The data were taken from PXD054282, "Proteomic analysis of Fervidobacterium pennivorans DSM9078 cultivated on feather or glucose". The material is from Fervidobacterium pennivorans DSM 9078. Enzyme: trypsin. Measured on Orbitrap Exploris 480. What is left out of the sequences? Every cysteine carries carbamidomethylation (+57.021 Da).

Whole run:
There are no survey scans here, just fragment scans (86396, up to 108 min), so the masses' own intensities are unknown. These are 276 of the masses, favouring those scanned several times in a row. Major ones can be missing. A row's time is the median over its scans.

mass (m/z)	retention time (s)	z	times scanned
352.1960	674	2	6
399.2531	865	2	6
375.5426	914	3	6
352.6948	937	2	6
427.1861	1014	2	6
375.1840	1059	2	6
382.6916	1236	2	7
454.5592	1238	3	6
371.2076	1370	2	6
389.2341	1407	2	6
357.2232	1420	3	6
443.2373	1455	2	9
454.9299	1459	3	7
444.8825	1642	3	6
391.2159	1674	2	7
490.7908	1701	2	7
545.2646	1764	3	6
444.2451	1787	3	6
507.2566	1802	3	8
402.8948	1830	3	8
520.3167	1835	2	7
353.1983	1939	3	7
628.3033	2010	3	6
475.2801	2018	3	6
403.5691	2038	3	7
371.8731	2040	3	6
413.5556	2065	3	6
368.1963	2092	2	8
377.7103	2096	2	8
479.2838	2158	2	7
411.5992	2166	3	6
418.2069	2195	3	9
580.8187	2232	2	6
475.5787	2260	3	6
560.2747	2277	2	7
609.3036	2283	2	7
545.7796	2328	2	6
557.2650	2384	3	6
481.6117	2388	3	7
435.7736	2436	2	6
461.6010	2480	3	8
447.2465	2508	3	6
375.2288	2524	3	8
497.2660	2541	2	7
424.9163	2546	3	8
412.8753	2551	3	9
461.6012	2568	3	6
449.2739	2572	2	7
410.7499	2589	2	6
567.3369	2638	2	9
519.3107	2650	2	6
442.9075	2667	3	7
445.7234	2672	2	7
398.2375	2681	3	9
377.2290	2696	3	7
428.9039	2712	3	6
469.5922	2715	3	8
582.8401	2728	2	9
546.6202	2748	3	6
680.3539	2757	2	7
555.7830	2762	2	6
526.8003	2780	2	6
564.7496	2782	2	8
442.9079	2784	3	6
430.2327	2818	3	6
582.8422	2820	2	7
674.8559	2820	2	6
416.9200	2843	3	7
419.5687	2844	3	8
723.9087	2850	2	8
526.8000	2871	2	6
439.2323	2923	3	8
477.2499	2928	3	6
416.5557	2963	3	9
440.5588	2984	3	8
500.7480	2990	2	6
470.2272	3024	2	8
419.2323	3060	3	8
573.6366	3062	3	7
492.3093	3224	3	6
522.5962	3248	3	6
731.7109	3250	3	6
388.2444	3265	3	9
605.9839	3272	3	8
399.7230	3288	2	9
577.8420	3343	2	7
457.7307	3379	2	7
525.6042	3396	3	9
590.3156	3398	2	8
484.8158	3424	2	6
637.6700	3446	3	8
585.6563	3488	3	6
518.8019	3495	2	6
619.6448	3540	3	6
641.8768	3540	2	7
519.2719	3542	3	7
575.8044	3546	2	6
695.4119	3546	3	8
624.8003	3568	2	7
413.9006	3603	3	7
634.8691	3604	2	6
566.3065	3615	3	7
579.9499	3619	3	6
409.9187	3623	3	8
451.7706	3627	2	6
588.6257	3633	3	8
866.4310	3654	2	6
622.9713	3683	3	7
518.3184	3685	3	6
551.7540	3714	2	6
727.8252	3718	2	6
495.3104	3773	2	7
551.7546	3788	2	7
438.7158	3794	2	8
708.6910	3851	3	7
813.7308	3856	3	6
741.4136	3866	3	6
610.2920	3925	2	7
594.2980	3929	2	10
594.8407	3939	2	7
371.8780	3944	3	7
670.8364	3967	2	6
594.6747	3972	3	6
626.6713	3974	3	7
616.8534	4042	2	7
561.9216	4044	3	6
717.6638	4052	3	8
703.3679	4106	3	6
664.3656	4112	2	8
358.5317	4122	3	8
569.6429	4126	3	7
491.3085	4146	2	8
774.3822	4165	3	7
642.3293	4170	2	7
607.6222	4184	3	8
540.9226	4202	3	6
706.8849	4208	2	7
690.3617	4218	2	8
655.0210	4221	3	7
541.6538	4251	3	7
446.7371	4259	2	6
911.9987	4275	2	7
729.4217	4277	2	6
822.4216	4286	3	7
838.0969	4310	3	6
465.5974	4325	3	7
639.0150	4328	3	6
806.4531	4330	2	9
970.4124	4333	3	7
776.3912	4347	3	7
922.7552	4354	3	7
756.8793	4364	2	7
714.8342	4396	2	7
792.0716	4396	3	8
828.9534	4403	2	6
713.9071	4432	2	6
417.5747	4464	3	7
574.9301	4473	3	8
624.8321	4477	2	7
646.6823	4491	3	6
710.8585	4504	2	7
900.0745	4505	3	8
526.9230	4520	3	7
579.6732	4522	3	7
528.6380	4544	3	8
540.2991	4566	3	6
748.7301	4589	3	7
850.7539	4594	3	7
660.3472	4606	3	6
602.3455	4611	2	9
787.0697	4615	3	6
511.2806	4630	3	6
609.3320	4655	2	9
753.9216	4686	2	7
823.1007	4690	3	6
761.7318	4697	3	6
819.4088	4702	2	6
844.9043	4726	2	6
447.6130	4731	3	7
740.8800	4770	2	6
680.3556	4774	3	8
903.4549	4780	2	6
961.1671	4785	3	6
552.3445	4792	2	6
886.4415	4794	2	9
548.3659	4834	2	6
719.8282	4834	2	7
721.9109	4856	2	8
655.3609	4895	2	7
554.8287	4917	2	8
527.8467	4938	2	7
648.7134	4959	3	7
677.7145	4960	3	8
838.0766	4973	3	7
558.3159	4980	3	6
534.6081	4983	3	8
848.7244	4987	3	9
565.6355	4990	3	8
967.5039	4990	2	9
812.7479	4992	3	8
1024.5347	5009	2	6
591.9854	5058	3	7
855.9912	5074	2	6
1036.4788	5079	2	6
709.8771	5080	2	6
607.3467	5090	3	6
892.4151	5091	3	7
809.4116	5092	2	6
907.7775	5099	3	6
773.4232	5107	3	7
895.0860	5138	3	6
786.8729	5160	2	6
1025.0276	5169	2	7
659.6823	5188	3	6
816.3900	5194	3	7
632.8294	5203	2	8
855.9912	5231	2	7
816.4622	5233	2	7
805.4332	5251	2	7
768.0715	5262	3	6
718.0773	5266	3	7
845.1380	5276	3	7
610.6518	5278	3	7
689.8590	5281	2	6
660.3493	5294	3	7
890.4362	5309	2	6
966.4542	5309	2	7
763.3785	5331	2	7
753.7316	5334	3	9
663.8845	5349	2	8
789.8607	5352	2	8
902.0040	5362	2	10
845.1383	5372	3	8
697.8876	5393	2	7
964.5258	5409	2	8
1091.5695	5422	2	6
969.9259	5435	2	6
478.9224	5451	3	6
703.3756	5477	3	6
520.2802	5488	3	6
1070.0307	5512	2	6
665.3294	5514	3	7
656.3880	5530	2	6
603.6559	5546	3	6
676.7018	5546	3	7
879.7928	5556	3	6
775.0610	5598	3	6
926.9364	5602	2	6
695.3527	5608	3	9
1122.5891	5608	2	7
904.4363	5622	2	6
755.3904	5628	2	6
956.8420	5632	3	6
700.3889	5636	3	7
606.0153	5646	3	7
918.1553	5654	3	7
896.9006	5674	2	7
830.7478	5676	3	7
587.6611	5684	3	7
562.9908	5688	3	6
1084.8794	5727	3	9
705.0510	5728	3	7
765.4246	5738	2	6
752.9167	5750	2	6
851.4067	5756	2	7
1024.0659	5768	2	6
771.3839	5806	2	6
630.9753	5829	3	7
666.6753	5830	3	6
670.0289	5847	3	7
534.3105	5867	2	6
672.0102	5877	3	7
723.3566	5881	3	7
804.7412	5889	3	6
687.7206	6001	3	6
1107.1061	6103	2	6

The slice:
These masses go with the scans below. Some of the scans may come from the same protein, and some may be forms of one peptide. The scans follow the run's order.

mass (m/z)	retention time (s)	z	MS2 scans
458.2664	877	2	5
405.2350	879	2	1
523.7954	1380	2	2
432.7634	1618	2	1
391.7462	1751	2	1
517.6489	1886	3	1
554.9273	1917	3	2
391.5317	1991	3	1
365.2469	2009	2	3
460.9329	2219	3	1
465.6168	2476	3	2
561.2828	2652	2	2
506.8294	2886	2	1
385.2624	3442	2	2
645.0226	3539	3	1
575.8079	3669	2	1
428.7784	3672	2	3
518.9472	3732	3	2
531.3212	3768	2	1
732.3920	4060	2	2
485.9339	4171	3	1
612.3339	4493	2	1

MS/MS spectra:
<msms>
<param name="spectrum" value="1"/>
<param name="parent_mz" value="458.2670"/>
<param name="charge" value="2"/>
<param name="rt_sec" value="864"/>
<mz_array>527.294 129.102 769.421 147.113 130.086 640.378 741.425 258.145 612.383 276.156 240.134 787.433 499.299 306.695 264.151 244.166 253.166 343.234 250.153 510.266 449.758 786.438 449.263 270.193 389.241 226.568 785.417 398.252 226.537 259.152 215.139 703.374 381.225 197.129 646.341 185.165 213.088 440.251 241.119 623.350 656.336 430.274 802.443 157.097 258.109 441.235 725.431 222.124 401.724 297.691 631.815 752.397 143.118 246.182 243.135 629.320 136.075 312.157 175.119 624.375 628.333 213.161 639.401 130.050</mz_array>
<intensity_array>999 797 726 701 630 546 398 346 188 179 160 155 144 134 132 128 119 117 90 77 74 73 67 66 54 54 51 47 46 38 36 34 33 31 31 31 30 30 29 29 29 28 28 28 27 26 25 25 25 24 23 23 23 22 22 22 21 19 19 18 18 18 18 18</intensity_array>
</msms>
Ranking:
1. IRQEIEK, 0.99
Protein: tRNA nucleotidyltransferase/poly(A) polymerase (Ferpe_1431, H9UDA9)
Fragment ions: 527.29 is b4+; 129.10 is y1-H2O+; 769.42 is b6+; 147.11 is y1+; 130.09 is y1-NH3+; 640.38 is b5+; 741.43 is a6+; 258.15 is y2-H2O+; 612.38 is a5+; 276.16 is y2+; 499.30 is a4+; 264.15 is b4++; 253.17 is b2-NH3+; 510.27 is b4-NH3+; 449.76 is precursor-NH3++; 449.26 is precursor-H2O++; 270.19 is b2+; 389.24 is y3+; 785.42 is y6-NH3+; 398.25 is b3+; 215.14 is internal EI-CO; 381.23 is b3-NH3+; 646.34 is y5+; 623.35 is b5-NH3+; 802.44 is y6+; 258.11 is internal QE; 401.72 is y6++; 752.40 is b6-NH3+; 243.14 is internal EI; 629.32 is y5-NH3+; 628.33 is y5-H2O+

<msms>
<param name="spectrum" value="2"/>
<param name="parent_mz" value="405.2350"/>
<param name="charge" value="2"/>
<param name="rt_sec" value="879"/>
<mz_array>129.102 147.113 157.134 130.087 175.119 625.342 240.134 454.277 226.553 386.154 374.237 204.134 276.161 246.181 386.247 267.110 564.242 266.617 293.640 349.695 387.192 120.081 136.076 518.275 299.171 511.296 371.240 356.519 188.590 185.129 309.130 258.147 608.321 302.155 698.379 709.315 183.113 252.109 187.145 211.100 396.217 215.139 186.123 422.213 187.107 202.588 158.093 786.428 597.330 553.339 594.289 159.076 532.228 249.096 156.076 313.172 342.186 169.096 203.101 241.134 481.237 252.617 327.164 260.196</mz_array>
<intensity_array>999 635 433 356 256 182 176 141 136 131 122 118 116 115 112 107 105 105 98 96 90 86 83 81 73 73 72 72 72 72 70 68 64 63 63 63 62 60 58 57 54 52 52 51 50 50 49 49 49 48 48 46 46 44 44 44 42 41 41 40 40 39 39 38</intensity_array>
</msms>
Ranking:
1. AINHGLGK, 0.99
Protein: tRNA nucleotidyltransferase/poly(A) polymerase (Ferpe_1431, H9UDA9)
Fragment ions: 129.10 is y1-H2O+; 147.11 is y1+; 157.13 is a2+; 130.09 is y1-NH3+; 625.34 is y6+; 374.24 is y4+; 204.13 is y2+; 299.17 is b3+; 511.30 is y5+; 185.13 is b2+; 309.13 is internal NHG; 608.32 is y6-NH3+; 186.12 is y2-H2O+; 422.21 is internal INHG; 187.11 is y2-NH3+; 313.17 is y6++

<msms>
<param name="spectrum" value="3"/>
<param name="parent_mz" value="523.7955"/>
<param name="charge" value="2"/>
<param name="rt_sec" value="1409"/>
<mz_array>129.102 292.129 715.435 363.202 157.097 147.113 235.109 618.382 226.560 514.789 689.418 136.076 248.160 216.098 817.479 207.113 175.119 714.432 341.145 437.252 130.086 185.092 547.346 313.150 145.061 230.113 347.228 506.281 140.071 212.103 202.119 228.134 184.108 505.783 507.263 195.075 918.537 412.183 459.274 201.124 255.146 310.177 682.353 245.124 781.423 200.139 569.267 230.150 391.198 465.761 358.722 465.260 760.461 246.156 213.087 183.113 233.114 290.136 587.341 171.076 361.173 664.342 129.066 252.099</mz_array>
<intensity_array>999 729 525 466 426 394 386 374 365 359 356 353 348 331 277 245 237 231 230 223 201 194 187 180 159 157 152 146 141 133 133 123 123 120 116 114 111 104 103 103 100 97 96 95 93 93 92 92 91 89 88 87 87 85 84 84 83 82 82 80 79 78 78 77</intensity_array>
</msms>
Ranking:
1. QTGAAASIVTK, 0.99
Protein: tRNA nucleotidyltransferase/poly(A) polymerase (Ferpe_1431, H9UDA9)
Fragment ions: 129.10 is y1-H2O+; 147.11 is y1+; 618.38 is y6+; 514.79 is precursor-H2O++; 689.42 is y7+; 248.16 is y2+; 817.48 is y9+; 341.15 is b4-NH3+; 130.09 is y1-NH3+; 547.35 is y5+; 230.11 is b2+; 347.23 is y3+; 212.10 is b2-H2O+; 202.12 is a2+; 412.18 is b5-NH3+; 682.35 is b8-H2O+; 781.42 is b9-H2O+; 569.27 is b7-H2O+; 230.15 is y2-H2O+; 760.46 is y8+; 213.09 is b2-NH3+

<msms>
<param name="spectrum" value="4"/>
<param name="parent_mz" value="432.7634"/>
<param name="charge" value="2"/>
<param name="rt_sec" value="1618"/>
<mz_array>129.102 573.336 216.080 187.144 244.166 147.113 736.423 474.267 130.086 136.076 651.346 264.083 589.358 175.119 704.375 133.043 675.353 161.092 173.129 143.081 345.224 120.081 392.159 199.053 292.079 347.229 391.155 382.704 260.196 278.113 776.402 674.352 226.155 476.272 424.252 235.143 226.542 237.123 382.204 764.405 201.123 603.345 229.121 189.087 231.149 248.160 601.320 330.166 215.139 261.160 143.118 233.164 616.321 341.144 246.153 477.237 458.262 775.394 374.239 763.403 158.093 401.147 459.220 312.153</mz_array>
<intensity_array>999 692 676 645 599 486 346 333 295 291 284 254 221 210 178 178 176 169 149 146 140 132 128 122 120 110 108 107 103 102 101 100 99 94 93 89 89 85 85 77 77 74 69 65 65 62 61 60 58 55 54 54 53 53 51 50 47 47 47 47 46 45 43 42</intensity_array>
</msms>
Ranking:
1. KFIESLK, 0.99
Protein: tRNA nucleotidyltransferase/poly(A) polymerase (Ferpe_1431, H9UDA9)
Fragment ions: 129.10 is y1-H2O+; 147.11 is y1+; 736.42 is y6+; 130.09 is y1-NH3+; 589.36 is y5+; 120.08 is F immonium; 347.23 is y3+; 260.20 is y2+; 476.27 is y4+; 424.25 is precursor-NH3++; 458.26 is y4-H2O+
Probably co-isolated: CMVEVAR, charge 2, m/z 432.71; its peaks: 175.12 is y1+; 292.08 is b2+; 345.22 is y3+; 474.27 is y4+; 573.34 is y5+; 704.38 is y6+

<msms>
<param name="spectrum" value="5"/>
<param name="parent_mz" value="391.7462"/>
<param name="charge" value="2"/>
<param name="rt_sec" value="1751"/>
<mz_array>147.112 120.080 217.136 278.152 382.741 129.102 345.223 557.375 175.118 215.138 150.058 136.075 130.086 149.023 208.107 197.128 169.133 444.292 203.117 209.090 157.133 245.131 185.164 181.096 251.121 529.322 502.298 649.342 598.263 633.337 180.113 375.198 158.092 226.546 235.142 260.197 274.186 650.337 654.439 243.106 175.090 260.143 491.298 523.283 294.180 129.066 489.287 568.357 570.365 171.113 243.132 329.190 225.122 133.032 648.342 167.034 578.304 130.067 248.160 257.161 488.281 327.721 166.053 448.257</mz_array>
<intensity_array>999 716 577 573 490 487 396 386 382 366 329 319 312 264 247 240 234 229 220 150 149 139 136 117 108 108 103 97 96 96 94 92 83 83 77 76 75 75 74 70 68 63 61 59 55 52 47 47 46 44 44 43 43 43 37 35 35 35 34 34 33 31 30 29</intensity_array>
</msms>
Ranking:
1. QPLVAVR, 0.99
Protein: tRNA nucleotidyltransferase/poly(A) polymerase (Ferpe_1431, H9UDA9)
Fragment ions: 382.74 is precursor-H2O++; 345.22 is y3+; 557.38 is y5+; 175.12 is y1+; 208.11 is b2-H2O+; 444.29 is y4+; 209.09 is b2-NH3+; 158.09 is y1-NH3+; 274.19 is y2+; 491.30 is b5-H2O+; 257.16 is y2-NH3+; 327.72 is y6++

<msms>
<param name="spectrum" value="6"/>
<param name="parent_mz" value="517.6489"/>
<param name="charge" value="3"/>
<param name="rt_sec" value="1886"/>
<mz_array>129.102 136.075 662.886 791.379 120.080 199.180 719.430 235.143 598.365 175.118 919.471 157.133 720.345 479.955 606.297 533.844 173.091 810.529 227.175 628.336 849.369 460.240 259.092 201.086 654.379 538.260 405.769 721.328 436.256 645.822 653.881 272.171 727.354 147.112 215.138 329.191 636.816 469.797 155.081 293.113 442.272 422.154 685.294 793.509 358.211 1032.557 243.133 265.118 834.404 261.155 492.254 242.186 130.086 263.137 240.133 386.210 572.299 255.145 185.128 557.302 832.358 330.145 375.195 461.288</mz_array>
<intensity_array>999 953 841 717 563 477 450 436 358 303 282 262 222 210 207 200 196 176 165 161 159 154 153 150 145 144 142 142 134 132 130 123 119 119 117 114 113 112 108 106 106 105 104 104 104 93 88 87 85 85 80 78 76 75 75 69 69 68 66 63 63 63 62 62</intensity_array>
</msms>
Ranking:
1. ILEEKQPLVAVRR, 0.99
Protein: tRNA nucleotidyltransferase/poly(A) polymerase (Ferpe_1431, H9UDA9)
Fragment ions: 662.89 is y11++; 199.18 is a2+; 719.43 is y12++; 598.37 is y10++; 175.12 is y1+; 479.96 is y12+++; 533.84 is y9++; 810.53 is y7+; 227.18 is b2+; 654.38 is y11-NH3++; 405.77 is y7++; 653.88 is y11-H2O++; 469.80 is y8++; 793.51 is y7-NH3+; 461.29 is y8-NH3++
Probably co-isolated: VYEELKANGYNPR, charge 3, m/z 518.26; its peaks: 263.14 is b2+; 272.17 is y2+; 606.30 is y5+; 720.35 is y6+; 791.38 is y7+; 919.47 is y8+; 1032.56 is y9+

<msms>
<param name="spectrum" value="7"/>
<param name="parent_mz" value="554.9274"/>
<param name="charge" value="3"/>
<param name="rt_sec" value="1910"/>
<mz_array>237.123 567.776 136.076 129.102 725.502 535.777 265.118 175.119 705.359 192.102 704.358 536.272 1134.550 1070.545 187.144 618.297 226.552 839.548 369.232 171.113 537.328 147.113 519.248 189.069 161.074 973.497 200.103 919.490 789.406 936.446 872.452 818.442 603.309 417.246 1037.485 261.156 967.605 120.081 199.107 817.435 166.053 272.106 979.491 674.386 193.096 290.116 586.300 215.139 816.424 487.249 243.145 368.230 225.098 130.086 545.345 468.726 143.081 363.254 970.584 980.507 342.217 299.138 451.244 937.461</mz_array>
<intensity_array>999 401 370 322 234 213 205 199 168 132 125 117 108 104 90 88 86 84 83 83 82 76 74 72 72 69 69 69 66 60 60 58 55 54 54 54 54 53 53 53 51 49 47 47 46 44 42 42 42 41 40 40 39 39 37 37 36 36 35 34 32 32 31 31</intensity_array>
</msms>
Ranking:
1. TYYTPTM[Oxidation]DEKLER, 0.99
Protein: tRNA nucleotidyltransferase/poly(A) polymerase (Ferpe_1431, H9UDA9)
Fragment ions: 237.12 is a2+; 567.78 is y9++; 136.08 is Y immonium; 535.78 is y9-CH4SO++; 265.12 is b2+; 175.12 is y1+; 1134.55 is y9+; 1070.55 is y9-CH4SO+; 618.30 is y10++; 171.11 is internal TP-CO; 519.25 is y8++; 973.50 is y8-CH4SO+; 789.41 is y6+; 936.45 is y7+; 872.45 is y7-CH4SO+; 417.25 is y3+; 1037.49 is y8+; 199.11 is internal TP; 674.39 is y5+; 586.30 is y10-CH4SO++; 487.25 is y8-CH4SO++; 545.35 is y4+; 468.73 is y7++

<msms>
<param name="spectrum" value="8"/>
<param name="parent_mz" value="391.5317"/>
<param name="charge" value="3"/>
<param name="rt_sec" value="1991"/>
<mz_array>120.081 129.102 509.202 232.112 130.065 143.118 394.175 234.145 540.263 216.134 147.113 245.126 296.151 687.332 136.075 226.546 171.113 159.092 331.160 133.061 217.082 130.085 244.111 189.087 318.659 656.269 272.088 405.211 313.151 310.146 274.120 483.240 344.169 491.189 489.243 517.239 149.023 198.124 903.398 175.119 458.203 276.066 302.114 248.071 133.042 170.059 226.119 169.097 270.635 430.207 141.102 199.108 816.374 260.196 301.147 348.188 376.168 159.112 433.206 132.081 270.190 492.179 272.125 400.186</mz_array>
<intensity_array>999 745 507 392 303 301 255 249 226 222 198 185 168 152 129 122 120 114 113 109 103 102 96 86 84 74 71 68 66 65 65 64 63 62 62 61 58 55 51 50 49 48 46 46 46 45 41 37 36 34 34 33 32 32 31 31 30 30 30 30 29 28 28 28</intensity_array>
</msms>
Ranking:
1. GLVSEFGGGGHR, 0.99
Protein: tRNA nucleotidyltransferase/poly(A) polymerase (Ferpe_1431, H9UDA9)
Fragment ions: 120.08 is F immonium; 143.12 is a2+; 540.26 is y6+; 687.33 is y7+; 171.11 is b2+; 483.24 is y5+; 344.17 is y7++; 903.40 is y9+; 175.12 is y1+; 270.64 is y6++; 816.37 is y8+
Probably co-isolated: SKDWFDCSK, charge 3, m/z 391.51; its peaks: 147.11 is y1+; 216.13 is b2+; 234.15 is y2+; 331.16 is b3+; 394.18 is y3+; 509.20 is y4+; 517.24 is b4+; 656.27 is y5+

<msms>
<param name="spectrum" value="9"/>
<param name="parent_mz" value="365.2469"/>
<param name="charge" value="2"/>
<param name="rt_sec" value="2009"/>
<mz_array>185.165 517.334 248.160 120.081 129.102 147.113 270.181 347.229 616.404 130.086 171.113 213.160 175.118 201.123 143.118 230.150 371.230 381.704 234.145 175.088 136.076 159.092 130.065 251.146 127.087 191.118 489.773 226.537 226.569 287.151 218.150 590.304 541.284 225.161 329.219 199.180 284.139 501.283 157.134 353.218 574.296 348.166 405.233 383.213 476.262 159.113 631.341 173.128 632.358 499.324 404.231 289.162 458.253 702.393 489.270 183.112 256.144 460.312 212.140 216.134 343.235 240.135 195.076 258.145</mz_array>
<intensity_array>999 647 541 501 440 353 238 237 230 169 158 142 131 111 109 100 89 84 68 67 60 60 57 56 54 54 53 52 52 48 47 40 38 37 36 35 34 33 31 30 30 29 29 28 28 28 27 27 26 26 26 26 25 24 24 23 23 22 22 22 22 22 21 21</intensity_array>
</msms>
Ranking:
1. LVGIVTK, 0.99
Protein: tRNA nucleotidyltransferase/poly(A) polymerase (Ferpe_1431, H9UDA9)
Fragment ions: 185.17 is a2+; 517.33 is y5+; 248.16 is y2+; 129.10 is y1-H2O+; 147.11 is y1+; 270.18 is b3+; 347.23 is y3+; 616.40 is y6+; 130.09 is y1-NH3+; 171.11 is internal GI; 213.16 is b2+; 201.12 is internal VT; 143.12 is internal GI-CO; 230.15 is y2-H2O+; 371.23 is internal GIVT; 329.22 is y3-H2O+; 173.13 is internal VT-CO; 499.32 is y5-H2O+; 183.11 is internal VT-H2O; 460.31 is y4+
Probably co-isolated: FRATNPWAK, charge 3, m/z 364.20; its peaks: 218.15 is y2+; 404.23 is y3+; 476.26 is b4+; 501.28 is y4+; 590.30 is b5+

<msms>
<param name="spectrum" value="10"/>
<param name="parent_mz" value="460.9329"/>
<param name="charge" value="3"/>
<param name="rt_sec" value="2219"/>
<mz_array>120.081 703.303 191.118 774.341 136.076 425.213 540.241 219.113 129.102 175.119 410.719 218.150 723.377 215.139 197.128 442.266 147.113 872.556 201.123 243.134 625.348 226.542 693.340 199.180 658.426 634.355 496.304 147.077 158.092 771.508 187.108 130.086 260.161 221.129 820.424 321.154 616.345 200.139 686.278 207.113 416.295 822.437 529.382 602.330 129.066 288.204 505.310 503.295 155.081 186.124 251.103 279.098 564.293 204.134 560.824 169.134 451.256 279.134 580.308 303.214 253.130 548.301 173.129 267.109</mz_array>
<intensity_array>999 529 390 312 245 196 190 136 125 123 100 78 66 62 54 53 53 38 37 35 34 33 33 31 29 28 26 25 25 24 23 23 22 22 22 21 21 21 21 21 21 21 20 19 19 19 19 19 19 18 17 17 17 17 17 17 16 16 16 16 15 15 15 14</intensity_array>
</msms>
Ranking:
1. IEEHTLEILKR, 0.90
Protein: tRNA nucleotidyltransferase/poly(A) polymerase (Ferpe_1431, H9UDA9)
Fragment ions: 175.12 is y1+; 215.14 is a2+; 872.56 is y7+; 243.13 is b2+; 625.35 is y10-H2O++; 658.43 is y5+; 634.36 is y10++; 496.30 is y8-H2O++; 158.09 is y1-NH3+; 771.51 is y6+; 200.14 is y3-NH3++; 416.30 is y3+; 529.38 is y4+; 505.31 is y8++; 560.82 is y9-H2O++; 303.21 is y2+
Probably co-isolated: FAYDSYR, charge 2, m/z 461.21; its peaks: 219.11 is b2+; 425.21 is y3+; 540.24 is y4+; 703.30 is y5+; 774.34 is y6+

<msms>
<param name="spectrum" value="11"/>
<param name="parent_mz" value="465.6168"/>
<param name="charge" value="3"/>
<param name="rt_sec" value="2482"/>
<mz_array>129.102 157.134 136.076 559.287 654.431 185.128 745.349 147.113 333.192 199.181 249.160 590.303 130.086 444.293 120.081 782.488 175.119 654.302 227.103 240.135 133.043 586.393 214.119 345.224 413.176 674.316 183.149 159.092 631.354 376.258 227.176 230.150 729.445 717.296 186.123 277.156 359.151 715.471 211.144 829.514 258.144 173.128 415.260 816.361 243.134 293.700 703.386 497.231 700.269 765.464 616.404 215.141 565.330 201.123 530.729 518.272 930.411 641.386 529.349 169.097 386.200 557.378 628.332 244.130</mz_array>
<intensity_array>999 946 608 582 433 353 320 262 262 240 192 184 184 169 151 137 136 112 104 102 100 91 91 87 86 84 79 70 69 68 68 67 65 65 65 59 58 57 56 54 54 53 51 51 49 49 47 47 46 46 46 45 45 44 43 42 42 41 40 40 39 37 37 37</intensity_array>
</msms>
Against scan 6, this peptide measures about 156.10 Da lighter. Shared peaks include that scan's b2+ and y1+. Moved by the same mass, divided by the ion's charge: scan 6's y7+ to 654.43 (y6+ here), y12++ to 641.39 (y11++ here).
Ranking:
1. ILEEKQPLVAVR, 0.99
Protein: tRNA nucleotidyltransferase/poly(A) polymerase (Ferpe_1431, H9UDA9)
Fragment ions: 654.43 is y6+; 199.18 is a2+; 444.29 is y4+; 782.49 is y7+; 175.12 is y1+; 345.22 is y3+; 227.18 is b2+; 765.46 is y7-NH3+; 641.39 is y11++; 557.38 is y5+

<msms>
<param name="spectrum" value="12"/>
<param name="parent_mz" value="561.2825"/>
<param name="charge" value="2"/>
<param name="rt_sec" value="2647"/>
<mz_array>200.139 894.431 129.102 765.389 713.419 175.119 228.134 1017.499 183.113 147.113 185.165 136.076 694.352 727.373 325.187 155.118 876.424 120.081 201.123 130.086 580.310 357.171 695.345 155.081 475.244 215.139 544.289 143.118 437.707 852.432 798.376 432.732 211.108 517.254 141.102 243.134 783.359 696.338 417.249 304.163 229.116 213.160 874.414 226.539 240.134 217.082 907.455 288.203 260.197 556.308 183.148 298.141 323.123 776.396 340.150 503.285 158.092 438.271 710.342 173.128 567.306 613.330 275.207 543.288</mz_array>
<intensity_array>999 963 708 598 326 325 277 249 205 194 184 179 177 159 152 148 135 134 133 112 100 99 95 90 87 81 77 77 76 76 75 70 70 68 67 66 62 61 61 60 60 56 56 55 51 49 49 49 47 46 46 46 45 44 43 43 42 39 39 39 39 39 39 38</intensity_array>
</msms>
Ranking:
1. NLEANYLER, 0.99
Protein: tRNA nucleotidyltransferase/poly(A) polymerase (Ferpe_1431, H9UDA9)
Fragment ions: 200.14 is a2+; 894.43 is y7+; 765.39 is y6+; 175.12 is y1+; 228.13 is b2+; 136.08 is Y immonium; 694.35 is y5+; 876.42 is y7-H2O+; 580.31 is y4+; 215.14 is internal LE-CO; 211.11 is b2-NH3+; 243.13 is internal LE; 417.25 is y3+; 304.16 is y2+; 340.15 is b3-NH3+; 158.09 is y1-NH3+

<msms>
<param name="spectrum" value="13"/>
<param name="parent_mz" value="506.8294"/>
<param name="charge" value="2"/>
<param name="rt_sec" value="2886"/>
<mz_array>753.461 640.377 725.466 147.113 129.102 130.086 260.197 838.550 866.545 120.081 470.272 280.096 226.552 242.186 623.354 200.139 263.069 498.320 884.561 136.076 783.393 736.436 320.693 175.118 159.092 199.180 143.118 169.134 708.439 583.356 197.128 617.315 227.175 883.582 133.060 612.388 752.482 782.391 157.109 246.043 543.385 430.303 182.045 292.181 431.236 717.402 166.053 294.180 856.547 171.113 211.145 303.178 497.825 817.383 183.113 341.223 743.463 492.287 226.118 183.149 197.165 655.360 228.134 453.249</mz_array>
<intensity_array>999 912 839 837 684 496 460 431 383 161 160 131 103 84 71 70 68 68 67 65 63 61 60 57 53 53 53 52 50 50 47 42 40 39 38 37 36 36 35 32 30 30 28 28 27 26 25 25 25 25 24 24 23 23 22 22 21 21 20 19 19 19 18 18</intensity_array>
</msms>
Ranking:
1. RLAELGILK, 0.99
Protein: tRNA nucleotidyltransferase/poly(A) polymerase (Ferpe_1431, H9UDA9)
Fragment ions: 753.46 is b7+; 640.38 is b6+; 725.47 is a7+; 147.11 is y1+; 129.10 is y1-H2O+; 130.09 is y1-NH3+; 260.20 is y2+; 838.55 is a8+; 866.55 is b8+; 470.27 is b4+; 242.19 is y2-H2O+; 623.35 is b6-NH3+; 498.32 is precursor-NH3++; 736.44 is b7-NH3+; 320.69 is b6++; 199.18 is internal IL-CO; 143.12 is internal LG-CO; 583.36 is b5+; 227.18 is internal IL; 543.39 is y5+; 430.30 is y4+; 292.18 is b5++; 856.55 is y8+; 171.11 is internal LG; 497.83 is precursor-H2O++; 743.46 is y7+; 453.25 is b4-NH3+

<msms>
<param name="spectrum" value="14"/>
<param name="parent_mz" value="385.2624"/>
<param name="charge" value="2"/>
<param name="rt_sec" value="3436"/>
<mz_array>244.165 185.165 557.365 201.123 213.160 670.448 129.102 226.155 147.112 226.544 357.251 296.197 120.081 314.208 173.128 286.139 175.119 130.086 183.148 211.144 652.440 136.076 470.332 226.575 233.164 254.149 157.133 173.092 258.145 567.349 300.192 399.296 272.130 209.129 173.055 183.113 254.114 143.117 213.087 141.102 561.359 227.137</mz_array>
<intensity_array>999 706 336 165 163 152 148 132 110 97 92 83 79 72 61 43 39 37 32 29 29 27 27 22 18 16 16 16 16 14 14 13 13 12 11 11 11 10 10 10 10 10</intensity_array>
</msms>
Ranking:
1. VLSLLPK, 0.99
Protein: tRNA nucleotidyltransferase/poly(A) polymerase (Ferpe_1431, H9UDA9)
Fragment ions: 244.17 is y2+; 185.17 is a2+; 557.37 is y5+; 201.12 is internal LS; 213.16 is b2+; 670.45 is y6+; 129.10 is y1-H2O+; 226.16 is y2-H2O+; 147.11 is y1+; 357.25 is y3+; 296.20 is internal LSL-H2O; 314.21 is internal LSL; 173.13 is internal LS-CO; 130.09 is y1-NH3+; 183.15 is internal LP-CO; 211.14 is internal LP; 652.44 is y6-H2O+; 470.33 is y4+; 300.19 is b3+; 183.11 is internal LS-H2O; 227.14 is y2-NH3+

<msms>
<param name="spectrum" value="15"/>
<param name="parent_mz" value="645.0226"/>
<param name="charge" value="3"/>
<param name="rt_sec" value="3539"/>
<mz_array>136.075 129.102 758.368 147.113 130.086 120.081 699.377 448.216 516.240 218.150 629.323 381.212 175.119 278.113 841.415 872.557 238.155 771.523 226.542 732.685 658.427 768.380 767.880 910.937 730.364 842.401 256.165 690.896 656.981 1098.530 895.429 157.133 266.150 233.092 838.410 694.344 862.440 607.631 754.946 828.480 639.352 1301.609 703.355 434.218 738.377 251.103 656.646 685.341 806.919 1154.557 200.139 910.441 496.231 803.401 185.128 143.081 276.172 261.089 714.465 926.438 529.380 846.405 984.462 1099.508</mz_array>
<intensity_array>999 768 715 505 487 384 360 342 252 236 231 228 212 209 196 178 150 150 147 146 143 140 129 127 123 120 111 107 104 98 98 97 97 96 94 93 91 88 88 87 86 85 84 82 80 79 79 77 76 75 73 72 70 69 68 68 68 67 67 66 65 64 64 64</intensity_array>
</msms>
Against scan 10, this peptide measures about 552.27 Da heavier. Recurring here: that scan's y1+, y4+, y5+ and y7+.
Ranking:
1. YNFKIEEHTLEILKR, 0.99
Protein: tRNA nucleotidyltransferase/poly(A) polymerase (Ferpe_1431, H9UDA9)
Fragment ions: 136.08 is Y immonium; 120.08 is F immonium; 629.32 is b10-H2O++; 175.12 is y1+; 278.11 is b2+; 872.56 is y7+; 658.43 is y5+; 690.90 is y11++; 754.95 is y12++; 828.48 is y13++; 639.35 is precursor-NH3+++; 806.92 is b13-H2O++; 200.14 is y3-NH3++; 261.09 is b2-NH3+; 529.38 is y4+

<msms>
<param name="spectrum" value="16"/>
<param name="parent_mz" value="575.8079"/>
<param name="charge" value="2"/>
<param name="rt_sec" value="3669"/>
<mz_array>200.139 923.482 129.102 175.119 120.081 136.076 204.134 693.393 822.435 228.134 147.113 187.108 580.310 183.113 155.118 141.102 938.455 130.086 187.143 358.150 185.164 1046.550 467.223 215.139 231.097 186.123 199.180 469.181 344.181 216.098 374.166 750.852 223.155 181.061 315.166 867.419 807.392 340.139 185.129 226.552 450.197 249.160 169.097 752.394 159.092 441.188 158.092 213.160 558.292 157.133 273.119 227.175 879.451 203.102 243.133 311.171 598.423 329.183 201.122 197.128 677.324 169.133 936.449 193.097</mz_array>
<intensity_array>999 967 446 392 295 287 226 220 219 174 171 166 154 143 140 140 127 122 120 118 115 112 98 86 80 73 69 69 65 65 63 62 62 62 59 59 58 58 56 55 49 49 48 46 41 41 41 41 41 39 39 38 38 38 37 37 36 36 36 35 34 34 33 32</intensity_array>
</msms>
Ranking:
1. NITEIIYER, 0.99
Protein: tRNA nucleotidyltransferase/poly(A) polymerase (Ferpe_1431, H9UDA9)
Fragment ions: 200.14 is a2+; 923.48 is y7+; 175.12 is y1+; 136.08 is Y immonium; 693.39 is y5+; 822.44 is y6+; 228.13 is b2+; 580.31 is y4+; 187.14 is internal IT-CO; 467.22 is y3+; 215.14 is internal IT; 231.10 is internal TE; 199.18 is internal II-CO; 344.18 is internal ITE; 450.20 is y3-NH3+; 158.09 is y1-NH3+; 227.18 is internal II; 203.10 is internal TE-CO; 243.13 is internal EI; 311.17 is b3-H2O+; 329.18 is b3+; 197.13 is internal IT-H2O

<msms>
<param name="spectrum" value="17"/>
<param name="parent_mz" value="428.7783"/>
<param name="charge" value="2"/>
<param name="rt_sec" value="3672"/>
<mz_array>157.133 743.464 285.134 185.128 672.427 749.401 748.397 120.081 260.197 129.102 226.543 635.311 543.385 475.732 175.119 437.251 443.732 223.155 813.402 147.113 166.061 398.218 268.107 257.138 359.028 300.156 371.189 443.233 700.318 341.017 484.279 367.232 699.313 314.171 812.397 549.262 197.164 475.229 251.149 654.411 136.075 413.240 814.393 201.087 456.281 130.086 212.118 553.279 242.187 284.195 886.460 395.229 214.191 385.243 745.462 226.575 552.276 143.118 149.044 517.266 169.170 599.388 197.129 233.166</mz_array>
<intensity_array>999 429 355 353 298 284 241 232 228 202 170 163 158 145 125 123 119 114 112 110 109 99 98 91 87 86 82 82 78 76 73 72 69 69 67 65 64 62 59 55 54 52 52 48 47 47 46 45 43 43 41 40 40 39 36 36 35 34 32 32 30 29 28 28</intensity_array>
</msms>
Relative to scan 13, the neutral mass is about 156.10 Da lighter. The peaks in common include that scan's y1+, y2+, y5+ and y7+. Moved by the same mass: that scan's b4+ to 314.17 (b3+ here), b6+ to 484.28 (b5+ here).
Ranking:
1. LAELGILK, 0.99
Protein: tRNA nucleotidyltransferase/poly(A) polymerase (Ferpe_1431, H9UDA9)
Fragment ions: 157.13 is a2+; 743.46 is y7+; 185.13 is b2+; 672.43 is y6+; 260.20 is y2+; 129.10 is y1-H2O+; 543.39 is y5+; 147.11 is y1+; 300.16 is internal ELG; 371.19 is internal AELG; 484.28 is b5+; 314.17 is b3+; 413.24 is internal ELGI; 456.28 is a5+; 130.09 is y1-NH3+; 242.19 is y2-H2O+; 284.20 is internal LGI
Probably co-isolated: ALFHIM[Oxidation]DYVR, charge 3, m/z 427.55; its peaks: 175.12 is y1+; 437.25 is y3+; 552.28 is y4+; 699.31 is y5+; 812.40 is y6+

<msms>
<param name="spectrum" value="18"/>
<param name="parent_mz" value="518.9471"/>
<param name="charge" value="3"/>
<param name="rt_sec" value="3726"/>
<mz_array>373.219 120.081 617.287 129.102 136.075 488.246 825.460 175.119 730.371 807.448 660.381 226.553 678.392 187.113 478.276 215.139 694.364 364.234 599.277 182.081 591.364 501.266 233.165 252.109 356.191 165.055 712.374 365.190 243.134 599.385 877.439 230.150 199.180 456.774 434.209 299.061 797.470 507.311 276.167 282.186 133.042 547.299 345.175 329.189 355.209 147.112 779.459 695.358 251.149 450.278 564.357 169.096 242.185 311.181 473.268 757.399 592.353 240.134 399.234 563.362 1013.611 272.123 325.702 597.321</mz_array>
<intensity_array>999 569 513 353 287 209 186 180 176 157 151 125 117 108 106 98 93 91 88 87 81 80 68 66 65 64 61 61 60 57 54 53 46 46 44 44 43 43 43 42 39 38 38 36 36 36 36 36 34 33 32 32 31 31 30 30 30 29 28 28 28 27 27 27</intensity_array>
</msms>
Ranking:
1. ILHNLSFIEDPTR, 0.99
Protein: tRNA nucleotidyltransferase/poly(A) polymerase (Ferpe_1431, H9UDA9)
Fragment ions: 373.22 is y3+; 120.08 is F immonium; 617.29 is y5+; 488.25 is y4+; 825.46 is b7+; 175.12 is y1+; 730.37 is y6+; 807.45 is b7-H2O+; 660.38 is b6-H2O+; 678.39 is b6+; 187.11 is y3++; 478.28 is b4+; 215.14 is internal IE-CO; 364.23 is b3+; 599.28 is y5-H2O+; 591.36 is b5+; 252.11 is internal HN; 356.19 is y3-NH3+; 365.19 is internal LHN; 243.13 is internal IE; 877.44 is y7+; 199.18 is a2+; 797.47 is a7+; 276.17 is y2+; 355.21 is y3-H2O+; 251.15 is internal LH; 450.28 is a4+; 563.36 is a5+

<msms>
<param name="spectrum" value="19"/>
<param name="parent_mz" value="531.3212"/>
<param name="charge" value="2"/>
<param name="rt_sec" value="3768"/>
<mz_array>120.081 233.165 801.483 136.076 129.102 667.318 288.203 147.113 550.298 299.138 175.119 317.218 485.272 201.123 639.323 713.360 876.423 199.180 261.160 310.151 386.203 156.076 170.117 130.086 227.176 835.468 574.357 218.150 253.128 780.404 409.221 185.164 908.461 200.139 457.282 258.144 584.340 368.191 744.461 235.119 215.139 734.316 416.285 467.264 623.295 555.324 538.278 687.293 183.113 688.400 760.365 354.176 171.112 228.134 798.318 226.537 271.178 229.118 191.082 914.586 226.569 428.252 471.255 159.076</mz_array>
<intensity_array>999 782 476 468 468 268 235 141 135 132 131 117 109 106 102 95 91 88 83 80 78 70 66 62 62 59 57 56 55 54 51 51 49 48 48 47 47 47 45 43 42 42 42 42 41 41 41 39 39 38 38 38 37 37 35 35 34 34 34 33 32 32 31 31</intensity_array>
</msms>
Ranking:
1. FIGGLSAVVAK, 0.99
Protein: tRNA nucleotidyltransferase/poly(A) polymerase (Ferpe_1431, H9UDA9)
Fragment ions: 120.08 is F immonium; 233.17 is a2+; 801.48 is y9+; 129.10 is y1-H2O+; 147.11 is y1+; 317.22 is y3+; 201.12 is y2-NH3+; 261.16 is b2+; 130.09 is y1-NH3+; 574.36 is y6+; 218.15 is y2+; 200.14 is y2-H2O+; 258.14 is internal GLS; 744.46 is y8+; 416.29 is y4+; 171.11 is internal IG; 228.13 is internal IGG; 159.08 is internal SA

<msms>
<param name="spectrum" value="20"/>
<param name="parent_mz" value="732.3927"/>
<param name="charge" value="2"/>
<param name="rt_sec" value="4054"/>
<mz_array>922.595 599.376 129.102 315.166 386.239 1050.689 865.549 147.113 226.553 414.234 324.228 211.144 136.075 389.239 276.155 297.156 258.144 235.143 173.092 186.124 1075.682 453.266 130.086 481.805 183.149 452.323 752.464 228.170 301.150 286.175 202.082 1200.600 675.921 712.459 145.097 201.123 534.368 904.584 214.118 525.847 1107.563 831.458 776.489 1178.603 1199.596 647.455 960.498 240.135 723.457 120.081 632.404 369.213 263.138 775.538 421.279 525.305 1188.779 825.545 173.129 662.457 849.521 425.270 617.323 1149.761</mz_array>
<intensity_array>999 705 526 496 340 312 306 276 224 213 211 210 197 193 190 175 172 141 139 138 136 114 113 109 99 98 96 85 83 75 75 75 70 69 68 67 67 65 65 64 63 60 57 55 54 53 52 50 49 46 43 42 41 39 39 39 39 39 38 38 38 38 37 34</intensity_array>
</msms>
Ranking:
1. TALAFETIEQVNK, 0.90
Protein: tRNA nucleotidyltransferase/poly(A) polymerase (Ferpe_1431, H9UDA9)
Fragment ions: 129.10 is y1-H2O+; 147.11 is y1+; 173.09 is b2+; 130.09 is y1-NH3+; 286.18 is b3+; 145.10 is a2+; 1107.56 is y9+; 831.46 is y7+; 1178.60 is y10+; 960.50 is y8+; 120.08 is F immonium; 617.32 is y5+

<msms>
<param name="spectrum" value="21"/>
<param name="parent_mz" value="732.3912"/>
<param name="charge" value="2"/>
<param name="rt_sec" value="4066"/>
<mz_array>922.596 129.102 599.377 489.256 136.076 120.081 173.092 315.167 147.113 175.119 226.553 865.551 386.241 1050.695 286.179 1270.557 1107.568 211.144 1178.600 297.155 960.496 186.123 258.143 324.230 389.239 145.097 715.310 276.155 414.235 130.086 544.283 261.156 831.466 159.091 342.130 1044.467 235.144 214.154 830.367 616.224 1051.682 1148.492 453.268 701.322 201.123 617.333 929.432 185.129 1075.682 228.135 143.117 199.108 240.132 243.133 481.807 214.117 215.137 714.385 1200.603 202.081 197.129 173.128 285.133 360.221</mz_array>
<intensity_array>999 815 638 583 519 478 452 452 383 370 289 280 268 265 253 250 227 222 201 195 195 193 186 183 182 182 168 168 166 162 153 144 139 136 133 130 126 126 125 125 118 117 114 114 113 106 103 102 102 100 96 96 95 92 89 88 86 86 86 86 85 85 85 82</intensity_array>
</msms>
Same precursor as scan 20 and at about the same time. Shared peaks include that scan's b2+, b3+, y1+, y5+, y7+, y8+, y9+ and y10+.
Ranking:
1. TALAFETIEQVNK, 0.99
Protein: tRNA nucleotidyltransferase/poly(A) polymerase (Ferpe_1431, H9UDA9)
Fragment ions: 129.10 is y1-H2O+; 120.08 is F immonium; 173.09 is b2+; 147.11 is y1+; 286.18 is b3+; 1107.57 is y9+; 1178.60 is y10+; 960.50 is y8+; 145.10 is a2+; 130.09 is y1-NH3+; 261.16 is y2+; 831.47 is y7+; 617.33 is y5+; 360.22 is y3+

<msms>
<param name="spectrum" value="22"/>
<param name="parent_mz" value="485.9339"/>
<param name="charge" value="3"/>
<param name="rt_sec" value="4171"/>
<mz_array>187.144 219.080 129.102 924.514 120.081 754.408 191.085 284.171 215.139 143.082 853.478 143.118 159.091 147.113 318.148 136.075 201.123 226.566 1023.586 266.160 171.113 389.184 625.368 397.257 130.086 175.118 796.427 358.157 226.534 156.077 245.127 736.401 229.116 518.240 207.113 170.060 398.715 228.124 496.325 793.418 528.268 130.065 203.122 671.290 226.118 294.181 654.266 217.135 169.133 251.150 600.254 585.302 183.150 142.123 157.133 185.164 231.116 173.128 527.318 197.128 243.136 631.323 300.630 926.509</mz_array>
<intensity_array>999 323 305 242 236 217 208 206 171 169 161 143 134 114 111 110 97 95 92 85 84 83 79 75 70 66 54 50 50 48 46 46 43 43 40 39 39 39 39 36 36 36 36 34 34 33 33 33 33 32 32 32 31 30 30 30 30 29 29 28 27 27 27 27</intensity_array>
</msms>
Ranking:
1. TLSMVAVEEVIHK, 0.99
Protein: tRNA nucleotidyltransferase/poly(A) polymerase (Ferpe_1431, H9UDA9)
Fragment ions: 187.14 is a2+; 219.08 is internal SM; 129.10 is y1-H2O+; 924.51 is y8+; 754.41 is y6+; 191.09 is internal SM-CO; 284.17 is y2+; 215.14 is b2+; 853.48 is y7+; 143.12 is internal VA-CO; 147.11 is y1+; 318.15 is internal SMV; 201.12 is internal LS; 1023.59 is y9+; 266.16 is y2-H2O+; 171.11 is internal VA; 389.18 is internal SMVA; 625.37 is y5+; 397.26 is y3+; 130.09 is y1-NH3+; 736.40 is y6-H2O+; 229.12 is internal VE; 496.33 is y4+; 203.12 is internal MV-CO; 251.15 is internal IH; 585.30 is b6-H2O+; 231.12 is internal MV; 173.13 is internal LS-CO; 197.13 is b2-H2O+

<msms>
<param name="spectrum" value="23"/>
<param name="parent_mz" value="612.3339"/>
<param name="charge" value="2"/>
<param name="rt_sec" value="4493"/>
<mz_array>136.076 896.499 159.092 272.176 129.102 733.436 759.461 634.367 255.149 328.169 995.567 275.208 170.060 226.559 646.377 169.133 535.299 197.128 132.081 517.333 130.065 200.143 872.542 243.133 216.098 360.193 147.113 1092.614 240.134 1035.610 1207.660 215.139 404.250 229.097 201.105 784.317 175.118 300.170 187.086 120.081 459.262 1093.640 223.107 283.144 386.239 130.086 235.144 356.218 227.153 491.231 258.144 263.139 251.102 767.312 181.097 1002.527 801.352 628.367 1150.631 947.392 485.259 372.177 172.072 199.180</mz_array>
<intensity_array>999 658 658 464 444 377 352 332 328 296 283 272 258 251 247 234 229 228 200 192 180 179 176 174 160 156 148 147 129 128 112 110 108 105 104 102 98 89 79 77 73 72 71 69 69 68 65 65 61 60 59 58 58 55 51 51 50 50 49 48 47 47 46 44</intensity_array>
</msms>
Ranking:
1. MPVYVVGGFVR, 0.99
Protein: tRNA nucleotidyltransferase/poly(A) polymerase (Ferpe_1431, H9UDA9)
Fragment ions: 136.08 is Y immonium; 896.50 is y8+; 733.44 is y7+; 634.37 is y6+; 328.17 is b3+; 995.57 is y9+; 535.30 is y5+; 360.19 is internal PVY; 1092.61 is y10+; 201.11 is a2+; 175.12 is y1+; 120.08 is F immonium; 459.26 is internal PVYV; 491.23 is b4+

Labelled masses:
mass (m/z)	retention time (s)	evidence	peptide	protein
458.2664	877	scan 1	IRQEIEK	tRNA nucleotidyltransferase/poly(A) polymerase (H9UDA9)
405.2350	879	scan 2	AINHGLGK	tRNA nucleotidyltransferase/poly(A) polymerase (H9UDA9)
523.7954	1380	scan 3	QTGAAASIVTK	tRNA nucleotidyltransferase/poly(A) polymerase (H9UDA9)
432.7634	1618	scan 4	KFIESLK	tRNA nucleotidyltransferase/poly(A) polymerase (H9UDA9)
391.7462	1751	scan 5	QPLVAVR	tRNA nucleotidyltransferase/poly(A) polymerase (H9UDA9)
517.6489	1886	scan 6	ILEEKQPLVAVRR	tRNA nucleotidyltransferase/poly(A) polymerase (H9UDA9)
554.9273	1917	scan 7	TYYTPTM[Oxidation]DEKLER	tRNA nucleotidyltransferase/poly(A) polymerase (H9UDA9)
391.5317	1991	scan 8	GLVSEFGGGGHR	tRNA nucleotidyltransferase/poly(A) polymerase (H9UDA9)
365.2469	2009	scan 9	LVGIVTK	tRNA nucleotidyltransferase/poly(A) polymerase (H9UDA9)
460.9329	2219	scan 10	IEEHTLEILKR	tRNA nucleotidyltransferase/poly(A) polymerase (H9UDA9)
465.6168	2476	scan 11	ILEEKQPLVAVR	tRNA nucleotidyltransferase/poly(A) polymerase (H9UDA9)
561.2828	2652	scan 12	NLEANYLER	tRNA nucleotidyltransferase/poly(A) polymerase (H9UDA9)
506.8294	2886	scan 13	RLAELGILK	tRNA nucleotidyltransferase/poly(A) polymerase (H9UDA9)
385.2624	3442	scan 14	VLSLLPK	tRNA nucleotidyltransferase/poly(A) polymerase (H9UDA9)
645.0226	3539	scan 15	YNFKIEEHTLEILKR	tRNA nucleotidyltransferase/poly(A) polymerase (H9UDA9)
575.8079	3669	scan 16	NITEIIYER	tRNA nucleotidyltransferase/poly(A) polymerase (H9UDA9)
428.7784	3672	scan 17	LAELGILK	tRNA nucleotidyltransferase/poly(A) polymerase (H9UDA9)
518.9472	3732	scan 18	ILHNLSFIEDPTR	tRNA nucleotidyltransferase/poly(A) polymerase (H9UDA9)
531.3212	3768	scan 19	FIGGLSAVVAK	tRNA nucleotidyltransferase/poly(A) polymerase (H9UDA9)
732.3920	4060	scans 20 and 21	TALAFETIEQVNK	tRNA nucleotidyltransferase/poly(A) polymerase (H9UDA9)
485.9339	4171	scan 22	TLSMVAVEEVIHK	tRNA nucleotidyltransferase/poly(A) polymerase (H9UDA9)
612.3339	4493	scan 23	MPVYVVGGFVR	tRNA nucleotidyltransferase/poly(A) polymerase (H9UDA9)

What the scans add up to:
- Scans 1, 2, 3, 4, 5, 6, 7, 8, 9, 10, 11, 12, 13, 14, 15, 16, 17, 18, 19, 20, 21, 22 and 23: 22 peptides of tRNA nucleotidyltransferase/poly(A) polymerase (Ferpe_1431, H9UDA9). These scans cover residues 126-136, 233-243, 278-289, 295-314, 332-344, 362-368, 374-381, 457-465, 486-496, 616-628, 639-662, 668-695, 701-713 and 759-765 of its 891 residues.